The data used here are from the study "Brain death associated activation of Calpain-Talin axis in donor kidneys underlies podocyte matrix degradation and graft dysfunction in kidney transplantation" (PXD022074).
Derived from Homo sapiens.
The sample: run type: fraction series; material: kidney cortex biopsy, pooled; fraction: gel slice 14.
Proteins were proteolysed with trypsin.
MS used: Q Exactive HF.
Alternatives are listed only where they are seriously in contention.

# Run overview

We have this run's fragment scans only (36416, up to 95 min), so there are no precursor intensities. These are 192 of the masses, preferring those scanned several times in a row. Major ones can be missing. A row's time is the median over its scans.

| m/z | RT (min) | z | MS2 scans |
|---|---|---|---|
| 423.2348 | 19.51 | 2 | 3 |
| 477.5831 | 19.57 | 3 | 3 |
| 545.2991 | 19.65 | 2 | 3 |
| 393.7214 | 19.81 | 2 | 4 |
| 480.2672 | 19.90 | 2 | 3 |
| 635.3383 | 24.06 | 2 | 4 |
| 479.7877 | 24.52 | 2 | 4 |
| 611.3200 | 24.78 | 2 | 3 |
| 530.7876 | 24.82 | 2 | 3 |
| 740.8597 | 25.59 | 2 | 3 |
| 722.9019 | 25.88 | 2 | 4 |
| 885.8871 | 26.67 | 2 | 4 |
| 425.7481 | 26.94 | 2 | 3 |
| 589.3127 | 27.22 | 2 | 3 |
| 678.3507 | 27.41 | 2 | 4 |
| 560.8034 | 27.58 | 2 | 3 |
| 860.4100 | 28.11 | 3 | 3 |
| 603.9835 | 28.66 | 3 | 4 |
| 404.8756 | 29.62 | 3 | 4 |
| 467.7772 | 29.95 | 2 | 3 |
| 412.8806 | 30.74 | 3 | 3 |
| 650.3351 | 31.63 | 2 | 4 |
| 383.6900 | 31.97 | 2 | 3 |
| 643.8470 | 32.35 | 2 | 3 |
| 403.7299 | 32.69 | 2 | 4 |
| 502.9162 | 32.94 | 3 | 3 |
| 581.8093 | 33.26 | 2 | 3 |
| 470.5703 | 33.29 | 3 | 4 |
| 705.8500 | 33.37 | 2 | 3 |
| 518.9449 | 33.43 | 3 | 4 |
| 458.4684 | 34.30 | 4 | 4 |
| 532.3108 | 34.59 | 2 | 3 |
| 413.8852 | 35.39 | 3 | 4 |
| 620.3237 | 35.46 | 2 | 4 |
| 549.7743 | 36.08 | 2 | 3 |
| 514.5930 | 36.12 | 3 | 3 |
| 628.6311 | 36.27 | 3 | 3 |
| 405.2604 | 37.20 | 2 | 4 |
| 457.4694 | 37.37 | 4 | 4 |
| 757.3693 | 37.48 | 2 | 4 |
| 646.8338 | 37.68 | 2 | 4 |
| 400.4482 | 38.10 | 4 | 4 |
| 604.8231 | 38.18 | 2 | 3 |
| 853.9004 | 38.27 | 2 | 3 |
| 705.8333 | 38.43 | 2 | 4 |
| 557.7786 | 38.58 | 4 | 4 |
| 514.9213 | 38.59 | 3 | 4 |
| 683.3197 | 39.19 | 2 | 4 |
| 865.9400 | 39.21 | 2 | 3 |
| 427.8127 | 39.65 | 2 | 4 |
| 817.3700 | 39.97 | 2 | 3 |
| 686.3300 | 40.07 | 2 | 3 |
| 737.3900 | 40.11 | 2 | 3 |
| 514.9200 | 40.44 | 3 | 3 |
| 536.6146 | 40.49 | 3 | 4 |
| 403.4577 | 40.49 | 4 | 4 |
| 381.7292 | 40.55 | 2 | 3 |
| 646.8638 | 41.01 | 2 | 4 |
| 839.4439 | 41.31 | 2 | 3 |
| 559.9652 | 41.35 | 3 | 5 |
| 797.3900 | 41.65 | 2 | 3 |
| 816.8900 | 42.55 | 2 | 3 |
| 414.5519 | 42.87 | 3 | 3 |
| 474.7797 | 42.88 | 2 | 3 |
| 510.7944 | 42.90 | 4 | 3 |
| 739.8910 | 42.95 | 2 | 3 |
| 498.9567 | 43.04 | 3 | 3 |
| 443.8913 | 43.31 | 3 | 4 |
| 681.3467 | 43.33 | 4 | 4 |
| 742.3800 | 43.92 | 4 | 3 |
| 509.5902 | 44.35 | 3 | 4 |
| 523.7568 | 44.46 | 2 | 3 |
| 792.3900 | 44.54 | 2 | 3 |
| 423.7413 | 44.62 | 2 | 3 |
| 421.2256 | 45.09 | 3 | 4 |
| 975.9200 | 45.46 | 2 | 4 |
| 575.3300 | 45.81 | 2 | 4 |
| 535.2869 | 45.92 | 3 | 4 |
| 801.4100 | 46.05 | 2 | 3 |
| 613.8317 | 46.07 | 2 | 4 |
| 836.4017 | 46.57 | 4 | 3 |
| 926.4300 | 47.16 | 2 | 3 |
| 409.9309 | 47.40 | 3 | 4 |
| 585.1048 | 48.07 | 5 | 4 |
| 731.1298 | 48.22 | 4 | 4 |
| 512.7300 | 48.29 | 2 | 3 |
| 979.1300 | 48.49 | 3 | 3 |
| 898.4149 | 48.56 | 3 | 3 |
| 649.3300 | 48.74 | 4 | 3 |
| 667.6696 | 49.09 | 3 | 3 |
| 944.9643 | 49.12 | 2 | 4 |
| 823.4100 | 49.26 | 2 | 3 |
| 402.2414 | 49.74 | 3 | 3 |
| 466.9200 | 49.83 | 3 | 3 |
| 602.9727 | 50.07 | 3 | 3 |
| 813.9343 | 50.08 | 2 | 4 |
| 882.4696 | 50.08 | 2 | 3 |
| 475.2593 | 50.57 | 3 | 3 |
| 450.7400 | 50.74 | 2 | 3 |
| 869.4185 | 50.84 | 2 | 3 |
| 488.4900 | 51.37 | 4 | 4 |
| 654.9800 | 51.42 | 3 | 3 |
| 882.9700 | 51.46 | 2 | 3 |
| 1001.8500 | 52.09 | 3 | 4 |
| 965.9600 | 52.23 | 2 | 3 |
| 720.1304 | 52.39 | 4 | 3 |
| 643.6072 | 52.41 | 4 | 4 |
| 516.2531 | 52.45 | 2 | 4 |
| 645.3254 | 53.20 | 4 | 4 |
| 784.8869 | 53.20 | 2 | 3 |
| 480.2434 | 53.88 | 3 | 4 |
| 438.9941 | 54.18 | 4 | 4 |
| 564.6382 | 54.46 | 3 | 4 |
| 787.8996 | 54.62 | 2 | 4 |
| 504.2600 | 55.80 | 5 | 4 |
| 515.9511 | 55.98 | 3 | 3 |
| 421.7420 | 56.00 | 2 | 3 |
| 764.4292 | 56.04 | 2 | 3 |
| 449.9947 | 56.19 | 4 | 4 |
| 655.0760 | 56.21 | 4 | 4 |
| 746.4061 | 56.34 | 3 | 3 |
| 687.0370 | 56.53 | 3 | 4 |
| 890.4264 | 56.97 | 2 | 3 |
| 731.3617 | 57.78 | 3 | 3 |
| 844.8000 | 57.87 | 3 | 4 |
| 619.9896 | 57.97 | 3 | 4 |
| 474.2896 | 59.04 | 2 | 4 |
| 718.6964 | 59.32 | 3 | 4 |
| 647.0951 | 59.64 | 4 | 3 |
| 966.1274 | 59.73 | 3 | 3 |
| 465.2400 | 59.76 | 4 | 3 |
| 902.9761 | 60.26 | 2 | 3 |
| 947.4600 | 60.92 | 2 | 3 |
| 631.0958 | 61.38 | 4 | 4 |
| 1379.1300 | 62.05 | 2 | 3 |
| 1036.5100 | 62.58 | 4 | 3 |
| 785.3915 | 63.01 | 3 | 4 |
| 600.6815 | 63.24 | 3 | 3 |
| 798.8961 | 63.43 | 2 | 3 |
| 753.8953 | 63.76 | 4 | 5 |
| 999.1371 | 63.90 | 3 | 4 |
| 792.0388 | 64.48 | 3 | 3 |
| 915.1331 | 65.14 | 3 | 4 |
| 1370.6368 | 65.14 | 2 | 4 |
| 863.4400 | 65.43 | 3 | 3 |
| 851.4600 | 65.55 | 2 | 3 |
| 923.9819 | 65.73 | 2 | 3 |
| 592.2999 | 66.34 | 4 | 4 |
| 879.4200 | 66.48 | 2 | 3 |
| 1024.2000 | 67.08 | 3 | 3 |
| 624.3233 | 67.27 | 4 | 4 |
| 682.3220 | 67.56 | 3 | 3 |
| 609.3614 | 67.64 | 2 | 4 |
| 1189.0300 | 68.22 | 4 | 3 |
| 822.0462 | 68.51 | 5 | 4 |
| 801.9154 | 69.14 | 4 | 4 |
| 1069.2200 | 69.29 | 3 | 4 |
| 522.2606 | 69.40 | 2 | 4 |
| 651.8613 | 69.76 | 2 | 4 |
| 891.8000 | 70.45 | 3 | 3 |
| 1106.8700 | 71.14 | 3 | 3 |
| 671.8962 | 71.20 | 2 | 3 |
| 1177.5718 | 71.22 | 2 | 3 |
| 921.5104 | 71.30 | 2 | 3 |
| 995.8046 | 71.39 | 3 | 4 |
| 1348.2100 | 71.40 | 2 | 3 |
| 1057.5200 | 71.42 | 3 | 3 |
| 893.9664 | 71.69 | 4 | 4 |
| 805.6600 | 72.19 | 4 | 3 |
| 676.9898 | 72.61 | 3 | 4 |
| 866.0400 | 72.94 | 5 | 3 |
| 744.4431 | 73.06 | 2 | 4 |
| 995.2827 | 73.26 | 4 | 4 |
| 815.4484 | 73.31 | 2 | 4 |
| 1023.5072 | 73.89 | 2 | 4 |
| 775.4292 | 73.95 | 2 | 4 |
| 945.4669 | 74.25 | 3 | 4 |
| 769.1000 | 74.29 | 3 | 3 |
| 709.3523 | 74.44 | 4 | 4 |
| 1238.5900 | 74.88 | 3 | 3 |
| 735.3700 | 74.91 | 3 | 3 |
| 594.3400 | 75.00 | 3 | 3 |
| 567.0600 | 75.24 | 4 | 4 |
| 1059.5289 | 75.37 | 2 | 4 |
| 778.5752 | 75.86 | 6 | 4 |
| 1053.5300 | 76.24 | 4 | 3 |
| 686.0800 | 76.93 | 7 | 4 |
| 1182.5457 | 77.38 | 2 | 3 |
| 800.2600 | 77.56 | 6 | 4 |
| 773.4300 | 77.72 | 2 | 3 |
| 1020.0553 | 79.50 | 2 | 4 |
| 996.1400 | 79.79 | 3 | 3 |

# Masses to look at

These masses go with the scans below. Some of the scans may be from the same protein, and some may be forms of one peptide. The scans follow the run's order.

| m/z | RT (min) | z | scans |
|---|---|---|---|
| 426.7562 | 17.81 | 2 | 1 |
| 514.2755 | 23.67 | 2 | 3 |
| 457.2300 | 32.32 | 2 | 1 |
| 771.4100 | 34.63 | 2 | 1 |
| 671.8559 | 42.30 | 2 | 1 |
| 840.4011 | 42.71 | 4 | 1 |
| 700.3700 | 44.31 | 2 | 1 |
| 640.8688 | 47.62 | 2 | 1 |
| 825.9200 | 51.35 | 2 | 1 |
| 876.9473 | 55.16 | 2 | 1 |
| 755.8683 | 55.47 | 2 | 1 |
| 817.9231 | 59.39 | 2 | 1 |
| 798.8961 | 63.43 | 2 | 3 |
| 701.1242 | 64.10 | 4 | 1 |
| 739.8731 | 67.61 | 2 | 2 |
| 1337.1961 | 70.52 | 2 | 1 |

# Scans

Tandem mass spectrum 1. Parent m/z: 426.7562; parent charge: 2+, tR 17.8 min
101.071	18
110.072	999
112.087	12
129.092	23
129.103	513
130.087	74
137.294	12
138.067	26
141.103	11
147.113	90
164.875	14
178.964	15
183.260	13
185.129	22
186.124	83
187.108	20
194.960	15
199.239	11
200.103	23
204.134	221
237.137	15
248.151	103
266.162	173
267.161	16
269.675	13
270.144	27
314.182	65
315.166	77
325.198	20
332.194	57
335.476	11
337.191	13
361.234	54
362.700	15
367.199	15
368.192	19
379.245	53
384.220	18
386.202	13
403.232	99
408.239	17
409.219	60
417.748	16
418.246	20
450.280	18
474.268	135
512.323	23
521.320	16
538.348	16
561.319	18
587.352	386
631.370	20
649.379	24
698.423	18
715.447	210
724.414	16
Ions assigned:
| m/z | ion |
|---|---|
| 101.07 | imm Q |
| 110.07 | imm H |
| 129.10 | y1-H2O |
| 130.09 | y1-NH3 |
| 147.11 | y1 |
| 185.13 | internal LA |
| 186.12 | y2-H2O |
| 187.11 | y2-NH3 |
| 200.10 | internal AQ |
| 204.13 | y2 |
| 248.15 | b2-H2O |
| 266.16 | b2 |
| 314.18 | y3-H2O |
| 315.17 | y3-NH3 |
| 332.19 | y3 |
| 361.23 | b3-H2O |
| 379.25 | b3 |
| 386.20 | y4-NH3 |
| 403.23 | y4 |
| 417.75 | prec-H2O++ |
| 418.25 | prec-NH3++ |
| 450.28 | b4 |
| 474.27 | y5 |
| 521.32 | b5 |
| 587.35 | y6 |
| 631.37 | b6-H2O |
| 649.38 | b6 |
| 698.42 | y7-NH3 |
| 715.45 | y7 |
Peptide call: HKLAAQGK
Chance of being right: 0.99

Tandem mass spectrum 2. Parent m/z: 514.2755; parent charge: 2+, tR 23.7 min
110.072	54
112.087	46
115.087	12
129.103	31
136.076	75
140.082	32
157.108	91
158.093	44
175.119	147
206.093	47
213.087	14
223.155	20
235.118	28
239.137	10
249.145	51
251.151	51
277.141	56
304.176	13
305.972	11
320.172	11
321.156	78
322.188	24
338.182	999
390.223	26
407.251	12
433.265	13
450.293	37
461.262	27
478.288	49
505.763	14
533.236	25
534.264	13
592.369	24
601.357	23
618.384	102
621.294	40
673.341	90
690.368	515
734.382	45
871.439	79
Ions assigned:
| m/z | ion |
|---|---|
| 110.07 | imm H |
| 112.09 | imm R-NH3 |
| 136.08 | imm Y |
| 157.11 | y1-H2O |
| 158.09 | y1-NH3 |
| 175.12 | y1 |
| 213.09 | internal PD |
| 223.16 | internal HL-CO |
| 251.15 | internal HL |
| 277.14 | b2-NH3 |
| 320.17 | y2-H2O |
| 321.16 | y2-NH3 |
| 322.19 | internal HLA |
| 338.18 | y2 |
| 390.22 | b3-NH3 |
| 407.25 | b3 |
| 450.29 | a4 |
| 461.26 | b4-NH3 |
| 478.29 | b4 |
| 505.76 | prec-NH3++ |
| 533.24 | y4-NH3 |
| 621.29 | y5 |
| 673.34 | b6-NH3 |
| 690.37 | b6 |
| 734.38 | y6 |
| 871.44 | y7 |
Peptide call: RHLAPDYR
Chance of being right: 0.99

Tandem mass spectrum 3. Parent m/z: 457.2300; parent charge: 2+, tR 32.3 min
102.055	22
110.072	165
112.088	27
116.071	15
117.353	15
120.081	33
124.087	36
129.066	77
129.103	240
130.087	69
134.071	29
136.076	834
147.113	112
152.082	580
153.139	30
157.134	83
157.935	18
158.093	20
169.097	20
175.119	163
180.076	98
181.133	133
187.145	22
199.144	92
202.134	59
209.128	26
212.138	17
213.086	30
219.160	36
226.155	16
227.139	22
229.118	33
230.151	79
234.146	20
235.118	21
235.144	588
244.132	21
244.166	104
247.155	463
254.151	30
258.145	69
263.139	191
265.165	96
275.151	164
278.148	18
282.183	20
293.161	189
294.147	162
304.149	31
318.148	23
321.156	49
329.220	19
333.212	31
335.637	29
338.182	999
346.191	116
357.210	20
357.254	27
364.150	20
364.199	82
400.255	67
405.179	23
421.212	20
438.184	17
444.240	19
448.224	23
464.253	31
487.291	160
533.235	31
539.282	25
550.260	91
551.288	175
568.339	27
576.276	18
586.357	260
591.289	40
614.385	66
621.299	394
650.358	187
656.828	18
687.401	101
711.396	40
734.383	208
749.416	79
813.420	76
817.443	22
Relative to scan 2, this peptide measures about 114.09 Da lighter. Recurring here: scan 2's y1, y2, y5 and y6. Shifted by that mass: scan 2's b3 to 293.16 (b2 here), b4 to 364.20 (b3 here), b6 to 576.28 (b5 here).
Ions assigned:
| m/z | ion |
|---|---|
| 110.07 | imm H |
| 112.09 | imm R-NH3 |
| 136.08 | imm Y |
| 152.08 | a1 |
| 158.09 | y1-NH3 |
| 169.10 | internal AP |
| 175.12 | y1 |
| 180.08 | b1 |
| 213.09 | internal PD |
| 265.17 | a2 |
| 275.15 | b2-H2O |
| 282.18 | internal LAP |
| 293.16 | b2 |
| 321.16 | y2-NH3 |
| 338.18 | y2 |
| 346.19 | b3-H2O |
| 364.20 | b3 |
| 448.22 | prec-H2O++ |
| 533.24 | y4-NH3 |
| 550.26 | y4 |
| 576.28 | b5 |
| 621.30 | y5 |
| 734.38 | y6 |
Peptide call: (+42.01)-HLAPDYR
Chance of being right: 0.85
Other contenders: none of these, 0.15

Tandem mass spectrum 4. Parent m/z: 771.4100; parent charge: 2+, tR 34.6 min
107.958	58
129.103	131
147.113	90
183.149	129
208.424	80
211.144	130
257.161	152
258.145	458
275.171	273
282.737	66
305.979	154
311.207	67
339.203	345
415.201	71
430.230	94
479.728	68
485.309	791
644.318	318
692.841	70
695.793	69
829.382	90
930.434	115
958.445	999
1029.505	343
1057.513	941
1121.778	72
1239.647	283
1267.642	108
Ions assigned:
| m/z | ion |
|---|---|
| 129.10 | y1-H2O |
| 147.11 | y1 |
| 183.15 | internal PI-CO |
| 211.14 | internal PI |
| 257.16 | y2-H2O |
| 258.15 | y2-NH3 |
| 275.17 | y2 |
| 339.20 | internal PIQ |
| 415.20 | b7++ |
| 430.23 | b3 |
| 479.73 | b8++ |
| 485.31 | y4 |
| 644.32 | b5 |
| 829.38 | b7 |
| 958.45 | b8 |
| 1057.51 | b9 |
| 1239.65 | a11 |
| 1267.64 | b11 |
Peptide call: (+43.01)-RVMVDANEVPIQK
Chance of being right: 0.75
Other contenders: none of these, 0.25

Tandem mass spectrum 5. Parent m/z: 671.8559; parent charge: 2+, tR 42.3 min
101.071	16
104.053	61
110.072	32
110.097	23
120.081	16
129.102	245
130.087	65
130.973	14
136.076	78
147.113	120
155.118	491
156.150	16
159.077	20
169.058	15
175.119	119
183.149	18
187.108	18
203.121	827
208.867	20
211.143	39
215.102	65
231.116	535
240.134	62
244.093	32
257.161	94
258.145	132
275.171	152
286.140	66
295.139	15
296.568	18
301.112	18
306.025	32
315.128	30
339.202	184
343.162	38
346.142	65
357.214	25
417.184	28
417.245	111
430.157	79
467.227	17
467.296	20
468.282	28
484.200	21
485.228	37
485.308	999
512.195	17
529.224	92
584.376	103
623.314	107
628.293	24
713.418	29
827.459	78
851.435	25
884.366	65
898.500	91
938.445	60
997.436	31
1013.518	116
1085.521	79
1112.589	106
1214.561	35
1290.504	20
Ions assigned:
| m/z | ion |
|---|---|
| 101.07 | imm Q |
| 104.05 | imm M |
| 129.10 | y1-H2O |
| 130.09 | y1-NH3 |
| 147.11 | y1 |
| 183.15 | internal PI-CO |
| 187.11 | internal VD-CO |
| 203.12 | a2 |
| 211.14 | internal PI |
| 215.10 | internal VD |
| 231.12 | b2 |
| 244.09 | internal NE |
| 257.16 | y2-H2O |
| 258.15 | y2-NH3 |
| 275.17 | y2 |
| 286.14 | internal VDA |
| 301.11 | internal DAN |
| 315.13 | internal ANE |
| 339.20 | internal PIQ |
| 343.16 | internal NEV |
| 346.14 | internal MVD |
| 357.21 | y6++ |
| 430.16 | internal DANE |
| 467.30 | y4-H2O |
| 468.28 | y4-NH3 |
| 485.31 | y4 |
| 584.38 | y5 |
| 713.42 | y6 |
| 827.46 | y7 |
| 898.50 | y8 |
| 1013.52 | y9 |
| 1112.59 | y10 |
Peptide call: VMVDANEVPIQK
Chance of being right: 0.99
Looks chimeric with: KEFSIDVGYER (2+, m/z 671.84): y1 175.12, y3 467.23, y5 623.31, y9 1085.52, y10 1214.56

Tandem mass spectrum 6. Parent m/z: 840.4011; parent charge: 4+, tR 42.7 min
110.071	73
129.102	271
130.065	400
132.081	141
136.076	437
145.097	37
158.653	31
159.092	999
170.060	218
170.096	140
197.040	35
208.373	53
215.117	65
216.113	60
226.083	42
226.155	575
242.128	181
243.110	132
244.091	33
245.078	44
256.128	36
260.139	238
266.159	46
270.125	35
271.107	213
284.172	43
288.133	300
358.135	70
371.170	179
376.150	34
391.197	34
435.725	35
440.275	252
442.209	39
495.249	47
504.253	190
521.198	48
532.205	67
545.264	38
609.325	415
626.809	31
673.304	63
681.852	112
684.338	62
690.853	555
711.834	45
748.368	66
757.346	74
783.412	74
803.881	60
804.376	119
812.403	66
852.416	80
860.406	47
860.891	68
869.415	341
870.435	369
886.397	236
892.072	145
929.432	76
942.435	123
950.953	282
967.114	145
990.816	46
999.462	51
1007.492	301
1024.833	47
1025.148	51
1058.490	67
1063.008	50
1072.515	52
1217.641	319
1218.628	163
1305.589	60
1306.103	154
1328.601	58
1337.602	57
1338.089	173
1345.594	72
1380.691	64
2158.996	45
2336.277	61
Ions assigned:
| m/z | ion |
|---|---|
| 110.07 | imm H |
| 129.10 | y1-H2O |
| 136.08 | imm Y |
| 159.09 | imm W |
| 226.16 | internal PK |
| 243.11 | internal NQ |
| 244.09 | internal QD |
| 245.08 | internal DE |
| 260.14 | a2 |
| 266.16 | y2-H2O |
| 270.13 | b2-H2O |
| 284.17 | y2 |
| 288.13 | b2 |
| 358.14 | internal NQD |
| 371.17 | b3-H2O |
| 376.15 | internal DYP |
| 391.20 | internal LYN |
| 435.73 | y7++ |
| 440.28 | y3 |
| 442.21 | b4-H2O |
| 495.25 | y8-H2O++ |
| 504.25 | y8++ |
| 521.20 | internal YNQD |
| 532.21 | internal PTM(+15.99)AD |
| 609.33 | y10++ |
| 673.30 | b12++ |
| 681.85 | y11-H2O++ |
| 684.34 | y5 |
| 690.85 | y11++ |
| 748.37 | y12++ |
| 783.41 | y6 |
| 803.88 | y13-NH3++ |
| 812.40 | y13++ |
| 852.42 | y7-H2O |
| 860.41 | y14-H2O++ |
| 860.89 | y14-NH3++ |
| 869.42 | y14++ |
| 870.44 | y7 |
| 892.07 | y22+++ |
| 942.44 | y15-NH3++ |
| 950.95 | y15++ |
| 967.11 | y24+++ |
| 990.82 | y25+++ |
| 1007.49 | y8 |
| 1063.01 | y17-H2O++ |
| 1217.64 | y10 |
| 1328.60 | b12-NH3 |
| 1337.60 | y22++ |
| 1345.59 | b12 |
| 1380.69 | y11 |
Peptide call: WTTAPKPTM(+15.99)ADELYNQDYPIHSVEDRHK
Chance of being right: 0.99

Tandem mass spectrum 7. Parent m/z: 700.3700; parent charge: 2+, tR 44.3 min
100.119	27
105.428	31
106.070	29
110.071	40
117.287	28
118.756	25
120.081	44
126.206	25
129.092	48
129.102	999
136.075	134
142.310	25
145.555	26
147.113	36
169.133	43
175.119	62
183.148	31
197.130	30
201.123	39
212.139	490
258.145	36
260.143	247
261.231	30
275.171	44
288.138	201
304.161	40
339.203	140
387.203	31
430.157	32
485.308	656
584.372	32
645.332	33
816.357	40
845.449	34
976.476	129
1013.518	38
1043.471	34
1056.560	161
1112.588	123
Ions assigned:
| m/z | ion |
|---|---|
| 129.10 | a1 |
| 147.11 | y1 |
| 169.13 | internal VP-CO |
| 197.13 | internal VP |
| 258.15 | y2-NH3 |
| 260.14 | a2 |
| 275.17 | y2 |
| 288.14 | b2 |
| 339.20 | internal PIQ |
| 387.20 | b3 |
| 430.16 | internal DANE |
| 485.31 | y4 |
| 584.37 | y5 |
| 816.36 | b7 |
| 1013.52 | y9 |
| 1112.59 | y10 |
Peptide call: (+57.02)-VMVDANEVPIQK
Chance of being right: 0.40
Other contenders: VM(+57.02)VDANEVPIQK, 0.30; none of these, 0.30
The doubt is over which residue is modified.

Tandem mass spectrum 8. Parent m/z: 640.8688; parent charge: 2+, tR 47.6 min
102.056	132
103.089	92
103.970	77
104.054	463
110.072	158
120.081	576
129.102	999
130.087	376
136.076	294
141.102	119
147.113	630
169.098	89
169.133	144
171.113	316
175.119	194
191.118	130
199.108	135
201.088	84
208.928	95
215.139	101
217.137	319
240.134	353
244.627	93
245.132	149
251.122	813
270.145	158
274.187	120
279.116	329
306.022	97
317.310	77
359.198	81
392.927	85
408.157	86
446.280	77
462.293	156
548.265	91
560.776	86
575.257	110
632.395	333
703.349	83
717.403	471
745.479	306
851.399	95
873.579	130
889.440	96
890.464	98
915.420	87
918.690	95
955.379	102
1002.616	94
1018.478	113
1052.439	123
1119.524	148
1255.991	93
Ions assigned:
| m/z | ion |
|---|---|
| 102.06 | imm E |
| 104.05 | imm M |
| 120.08 | imm F |
| 129.10 | y1-H2O |
| 130.09 | y1-NH3 |
| 147.11 | y1 |
| 251.12 | a2 |
| 279.12 | b2 |
| 408.16 | b3 |
| 462.29 | y4 |
| 632.40 | y6 |
| 745.48 | y7 |
| 873.58 | y8 |
| 1002.62 | y9 |
Peptide call: MFEKLGITTIK
Chance of being right: 0.99

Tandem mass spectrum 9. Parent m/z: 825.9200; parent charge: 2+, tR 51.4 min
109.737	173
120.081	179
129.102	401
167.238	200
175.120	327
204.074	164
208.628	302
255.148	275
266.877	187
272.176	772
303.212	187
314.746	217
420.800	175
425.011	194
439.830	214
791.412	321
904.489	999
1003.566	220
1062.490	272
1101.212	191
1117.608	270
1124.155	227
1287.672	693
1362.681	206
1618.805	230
Ions assigned:
| m/z | ion |
|---|---|
| 175.12 | y1 |
| 272.18 | a2 |
| 303.21 | y2 |
| 791.41 | y6 |
| 904.49 | y7 |
| 1003.57 | y8 |
| 1117.61 | y9 |
| 1287.67 | y11-CH4SO |
Peptide call: WLSM(+15.99)NVLMLDEKR
Chance of being right: 0.99

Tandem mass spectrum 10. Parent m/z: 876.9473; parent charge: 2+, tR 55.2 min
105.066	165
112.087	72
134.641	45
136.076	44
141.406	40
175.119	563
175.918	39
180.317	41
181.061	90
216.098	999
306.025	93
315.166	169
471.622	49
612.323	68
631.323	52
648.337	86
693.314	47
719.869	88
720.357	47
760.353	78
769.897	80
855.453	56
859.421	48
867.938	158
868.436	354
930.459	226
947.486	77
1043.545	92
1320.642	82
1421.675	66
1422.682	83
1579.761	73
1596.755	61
Ions assigned:
| m/z | ion |
|---|---|
| 112.09 | imm R-NH3 |
| 136.08 | imm Y |
| 175.12 | y1 |
| 216.10 | b2 |
| 315.17 | b3 |
| 612.32 | y9++ |
| 631.32 | y4-NH3 |
| 648.34 | y4 |
| 693.31 | b6 |
| 719.87 | y11++ |
| 760.35 | y5-NH3 |
| 867.94 | prec-H2O++ |
| 868.44 | prec-NH3++ |
| 930.46 | y7-NH3 |
| 947.49 | y7 |
| 1043.55 | y8-NH3 |
| 1320.64 | y10-NH3 |
| 1422.68 | b12 |
Peptide call: SQVTNYLGIEWMRR
Chance of being right: 0.99

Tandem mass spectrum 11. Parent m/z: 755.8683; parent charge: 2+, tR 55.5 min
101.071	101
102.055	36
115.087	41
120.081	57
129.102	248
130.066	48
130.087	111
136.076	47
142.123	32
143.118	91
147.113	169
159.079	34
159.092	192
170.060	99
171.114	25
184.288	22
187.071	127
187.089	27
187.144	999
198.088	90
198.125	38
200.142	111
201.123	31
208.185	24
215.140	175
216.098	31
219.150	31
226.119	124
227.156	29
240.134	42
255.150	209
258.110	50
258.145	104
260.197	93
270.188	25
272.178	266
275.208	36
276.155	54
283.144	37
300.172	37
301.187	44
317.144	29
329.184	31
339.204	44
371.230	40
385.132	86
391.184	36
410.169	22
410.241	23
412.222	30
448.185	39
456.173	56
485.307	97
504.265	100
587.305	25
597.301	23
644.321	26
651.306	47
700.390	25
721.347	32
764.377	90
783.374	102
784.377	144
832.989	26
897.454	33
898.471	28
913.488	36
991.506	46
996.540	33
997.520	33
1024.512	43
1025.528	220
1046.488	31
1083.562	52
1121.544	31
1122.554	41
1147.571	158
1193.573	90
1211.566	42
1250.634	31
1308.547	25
Ions assigned:
| m/z | ion |
|---|---|
| 102.06 | imm E |
| 129.10 | y1-H2O |
| 130.09 | y1-NH3 |
| 147.11 | y1 |
| 159.09 | imm W |
| 258.15 | y2-H2O |
| 272.18 | a2 |
| 276.16 | y2 |
| 300.17 | b2 |
| 391.18 | y3 |
| 448.19 | internal SM(+15.99)NV |
| 504.27 | y4 |
| 587.31 | y5-CH4SO |
| 651.31 | y5 |
| 700.39 | y6-CH4SO |
| 764.38 | y6 |
| 1147.57 | y10-CH4SO |
| 1193.57 | y10-H2O |
| 1211.57 | y10 |
Peptide call: WLSM(+15.99)NVLM(+15.99)LDEK
Chance of being right: 0.99

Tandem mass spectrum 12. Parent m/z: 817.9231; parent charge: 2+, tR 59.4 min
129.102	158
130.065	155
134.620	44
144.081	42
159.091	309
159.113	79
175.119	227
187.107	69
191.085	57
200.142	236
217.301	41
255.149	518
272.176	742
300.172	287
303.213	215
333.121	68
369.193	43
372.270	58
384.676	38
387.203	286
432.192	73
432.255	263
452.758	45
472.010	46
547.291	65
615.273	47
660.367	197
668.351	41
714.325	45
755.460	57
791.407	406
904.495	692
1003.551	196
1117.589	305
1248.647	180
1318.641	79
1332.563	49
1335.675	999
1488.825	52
Against scan 9, the neutral mass is about 15.99 Da lighter. Recurring here: scan 9's y1, y2, y6, y7, y8 and y9.
Ions assigned:
| m/z | ion |
|---|---|
| 159.09 | imm W |
| 175.12 | y1 |
| 272.18 | a2 |
| 300.17 | b2 |
| 303.21 | y2 |
| 333.12 | internal SMN |
| 369.19 | b3-H2O |
| 387.20 | b3 |
| 432.19 | internal SMNV |
| 432.26 | y3 |
| 452.76 | y7++ |
| 547.29 | y4 |
| 660.37 | y5 |
| 668.35 | y11++ |
| 714.33 | b6-NH3 |
| 791.41 | y6 |
| 904.50 | y7 |
| 1003.55 | y8 |
| 1117.59 | y9 |
| 1248.65 | y10 |
| 1318.64 | y11-NH3 |
| 1335.68 | y11 |
Peptide call: WLSMNVLMLDEKR
Chance of being right: 0.99

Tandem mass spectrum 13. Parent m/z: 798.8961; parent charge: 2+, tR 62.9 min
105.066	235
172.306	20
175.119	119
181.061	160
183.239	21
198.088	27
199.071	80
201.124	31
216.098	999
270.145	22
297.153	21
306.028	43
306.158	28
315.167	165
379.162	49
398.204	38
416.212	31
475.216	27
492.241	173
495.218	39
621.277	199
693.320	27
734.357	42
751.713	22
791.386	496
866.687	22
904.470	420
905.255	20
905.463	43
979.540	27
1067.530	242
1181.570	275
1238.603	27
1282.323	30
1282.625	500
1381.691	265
Relative to scan 10, the neutral mass is about 156.10 Da lighter. Shared peaks include that scan's b2, b3, b6 and y1. Shifted by that mass: that scan's y4 to 492.24 (y3 here), y7 to 791.39 (y6 here).
Ions assigned:
| m/z | ion |
|---|---|
| 175.12 | y1 |
| 198.09 | b2-H2O |
| 199.07 | b2-NH3 |
| 201.12 | internal VT |
| 216.10 | b2 |
| 297.15 | b3-H2O |
| 306.16 | y2 |
| 315.17 | b3 |
| 379.16 | internal TNY |
| 398.20 | b4-H2O |
| 416.21 | b4 |
| 475.22 | y3-NH3 |
| 492.24 | y3 |
| 621.28 | y4 |
| 693.32 | b6 |
| 734.36 | y5 |
| 791.39 | y6 |
| 904.47 | y7 |
| 1067.53 | y8 |
| 1181.57 | y9 |
| 1282.63 | y10 |
| 1381.69 | y11 |
Peptide call: SQVTNYLGIEWMR
Chance of being right: 0.99

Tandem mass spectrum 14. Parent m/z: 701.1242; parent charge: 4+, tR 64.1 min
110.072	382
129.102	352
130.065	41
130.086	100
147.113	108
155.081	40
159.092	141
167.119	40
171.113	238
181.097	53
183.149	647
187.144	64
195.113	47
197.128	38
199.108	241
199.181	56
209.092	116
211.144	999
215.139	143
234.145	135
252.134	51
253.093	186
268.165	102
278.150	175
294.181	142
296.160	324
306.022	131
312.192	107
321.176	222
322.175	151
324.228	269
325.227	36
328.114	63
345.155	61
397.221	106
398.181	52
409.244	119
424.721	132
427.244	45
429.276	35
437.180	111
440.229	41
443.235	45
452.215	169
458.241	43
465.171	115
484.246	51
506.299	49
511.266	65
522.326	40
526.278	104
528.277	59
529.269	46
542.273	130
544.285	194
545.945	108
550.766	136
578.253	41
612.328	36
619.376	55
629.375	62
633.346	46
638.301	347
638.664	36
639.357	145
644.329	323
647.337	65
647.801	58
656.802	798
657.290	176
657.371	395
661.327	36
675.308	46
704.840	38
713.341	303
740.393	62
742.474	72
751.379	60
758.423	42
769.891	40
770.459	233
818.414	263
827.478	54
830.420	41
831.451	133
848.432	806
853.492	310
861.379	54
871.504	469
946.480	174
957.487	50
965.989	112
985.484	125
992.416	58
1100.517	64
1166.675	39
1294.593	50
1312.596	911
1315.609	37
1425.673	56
Ions assigned:
| m/z | ion |
|---|---|
| 110.07 | imm H |
| 129.10 | y1-H2O |
| 130.09 | y1-NH3 |
| 147.11 | y1 |
| 159.09 | imm W |
| 167.12 | internal PP-CO |
| 171.11 | internal TP-CO |
| 181.10 | internal TP-H2O |
| 183.15 | internal PI-CO |
| 187.14 | internal TI-CO |
| 195.11 | internal PP |
| 197.13 | internal TI-H2O |
| 199.11 | internal TP |
| 211.14 | internal PI |
| 215.14 | internal TI |
| 234.15 | y2 |
| 253.09 | internal DH |
| 278.15 | internal TPP-H2O |
| 294.18 | internal ITP-H2O |
| 296.16 | internal TPP |
| 312.19 | internal ITP |
| 321.18 | y3 |
| 324.23 | internal PII |
| 328.11 | internal PDD |
| 345.16 | internal GWT |
| 397.22 | internal PLW |
| 409.24 | internal ITPP |
| 424.72 | y7++ |
| 443.24 | b4 |
| 452.22 | y4 |
| 458.24 | internal GWTI |
| 465.17 | internal PDDH |
| 484.25 | y8-H2O++ |
| 506.30 | internal PPTPI |
| 522.33 | internal PTPII |
| 526.28 | b5-H2O |
| 544.29 | b5 |
| 545.95 | y14+++ |
| 550.77 | y9++ |
| 619.38 | internal PPTPII |
| 629.38 | a6 |
| 638.30 | y5 |
| 639.36 | b6-H2O |
| 644.33 | y17+++ |
| 647.80 | y11-H2O++ |
| 656.80 | y11++ |
| 657.37 | b6 |
| 675.31 | internal PDDHPL |
| 713.34 | y12++ |
| 751.38 | y6 |
| 769.89 | y13++ |
| 770.46 | b7 |
| 818.41 | y14++ |
| 830.42 | y7-H2O |
| 848.43 | y7 |
| 853.49 | b8-H2O |
| 871.50 | b8 |
| 965.99 | y17++ |
| 985.48 | y8 |
| 1100.52 | y9 |
| 1294.59 | y11-H2O |
| 1312.60 | y11 |
| 1425.67 | y12 |
Peptide call: KAGWTIITPPTPIIPDDHPLWMSSK
Chance of being right: 0.99

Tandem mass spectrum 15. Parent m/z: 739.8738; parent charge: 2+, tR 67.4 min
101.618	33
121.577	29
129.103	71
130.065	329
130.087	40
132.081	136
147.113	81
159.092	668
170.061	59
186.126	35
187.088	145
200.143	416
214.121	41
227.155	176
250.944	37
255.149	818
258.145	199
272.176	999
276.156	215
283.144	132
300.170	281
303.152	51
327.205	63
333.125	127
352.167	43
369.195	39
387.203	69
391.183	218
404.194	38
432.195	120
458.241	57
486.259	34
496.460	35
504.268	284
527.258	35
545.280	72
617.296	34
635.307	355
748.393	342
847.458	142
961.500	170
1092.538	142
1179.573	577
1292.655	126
Against scan 11, this peptide measures about 31.99 Da lighter. The peaks in common include that scan's b2, y1, y2, y3 and y4. Shifted by that mass: that scan's y10 to 1179.57.
Ions assigned:
| m/z | ion |
|---|---|
| 129.10 | y1-H2O |
| 130.09 | y1-NH3 |
| 147.11 | y1 |
| 159.09 | imm W |
| 258.15 | y2-H2O |
| 272.18 | a2 |
| 276.16 | y2 |
| 300.17 | b2 |
| 327.21 | internal NVL |
| 333.13 | internal SMN |
| 369.20 | b3-H2O |
| 387.20 | b3 |
| 391.18 | y3 |
| 432.20 | internal SMNV |
| 458.24 | internal MNVL |
| 486.26 | y4-H2O |
| 504.27 | y4 |
| 617.30 | y5-H2O |
| 635.31 | y5 |
| 748.39 | y6 |
| 847.46 | y7 |
| 961.50 | y8 |
| 1092.54 | y9 |
| 1179.57 | y10 |
| 1292.66 | y11 |
Peptide call: WLSMNVLMLDEK
Chance of being right: 0.99

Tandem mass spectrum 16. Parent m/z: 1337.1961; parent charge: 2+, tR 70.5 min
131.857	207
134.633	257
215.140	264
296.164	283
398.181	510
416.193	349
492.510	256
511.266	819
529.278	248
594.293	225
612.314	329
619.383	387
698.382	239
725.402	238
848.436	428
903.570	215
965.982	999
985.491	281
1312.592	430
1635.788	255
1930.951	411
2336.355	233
Relative to scan 14, the neutral mass is about 128.09 Da lighter. Recurring here: scan 14's y7, y8, y11 and y17++. Moved by the same mass: that scan's b5 to 416.19 (b4 here), b6 to 529.28 (b5 here).
Ions assigned:
| m/z | ion |
|---|---|
| 215.14 | internal TI |
| 398.18 | b4-H2O |
| 416.19 | b4 |
| 511.27 | b5-H2O |
| 529.28 | b5 |
| 619.38 | internal PPTPII |
| 725.40 | b7-H2O |
| 848.44 | y7 |
| 965.98 | y17++ |
| 985.49 | y8 |
| 1312.59 | y11 |
| 1635.79 | y14 |
| 1930.95 | y17 |
Peptide call: AGWTIITPPTPIIPDDHPLWMSSK
Chance of being right: 0.90

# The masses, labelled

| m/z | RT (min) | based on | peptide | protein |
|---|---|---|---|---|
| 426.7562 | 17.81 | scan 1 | HKLAAQGK | GATM |
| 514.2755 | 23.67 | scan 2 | RHLAPDYR | GATM |
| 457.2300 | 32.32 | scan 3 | (+42.01)-HLAPDYR | GATM |
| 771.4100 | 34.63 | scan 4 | (+43.01)-RVMVDANEVPIQK (uncertain) | GATM, if the peptide is right |
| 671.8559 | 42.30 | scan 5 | VMVDANEVPIQK | GATM |
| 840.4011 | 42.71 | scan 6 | WTTAPKPTM(+15.99)ADELYNQDYPIHSVEDRHK | GATM |
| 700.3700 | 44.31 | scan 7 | (+57.02)-VMVDANEVPIQK (only a guess) | GATM, if the peptide is right |
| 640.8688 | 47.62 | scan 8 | MFEKLGITTIK | GATM |
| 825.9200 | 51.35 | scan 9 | WLSM(+15.99)NVLMLDEKR | GATM |
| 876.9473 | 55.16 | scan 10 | SQVTNYLGIEWMRR | GATM |
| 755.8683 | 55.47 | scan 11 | WLSM(+15.99)NVLM(+15.99)LDEK | GATM |
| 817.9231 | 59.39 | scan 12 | WLSMNVLMLDEKR | GATM |
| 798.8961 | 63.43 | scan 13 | SQVTNYLGIEWMR | GATM |
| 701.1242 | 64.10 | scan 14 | KAGWTIITPPTPIIPDDHPLWMSSK | GATM |
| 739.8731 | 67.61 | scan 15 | WLSMNVLMLDEK | GATM |
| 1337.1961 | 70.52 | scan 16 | AGWTIITPPTPIIPDDHPLWMSSK | GATM |

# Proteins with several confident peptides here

- Scans 1, 2, 3, 5, 6, 8, 9, 10, 11, 12, 13, 14, 15 and 16: 12 peptides of Glycine amidinotransferase, mitochondrial (GATM, P50440). These scans cover residues 210-243, 270-290 and 332-392 of its 423 residues. Scans 4 and 7 may belong here too.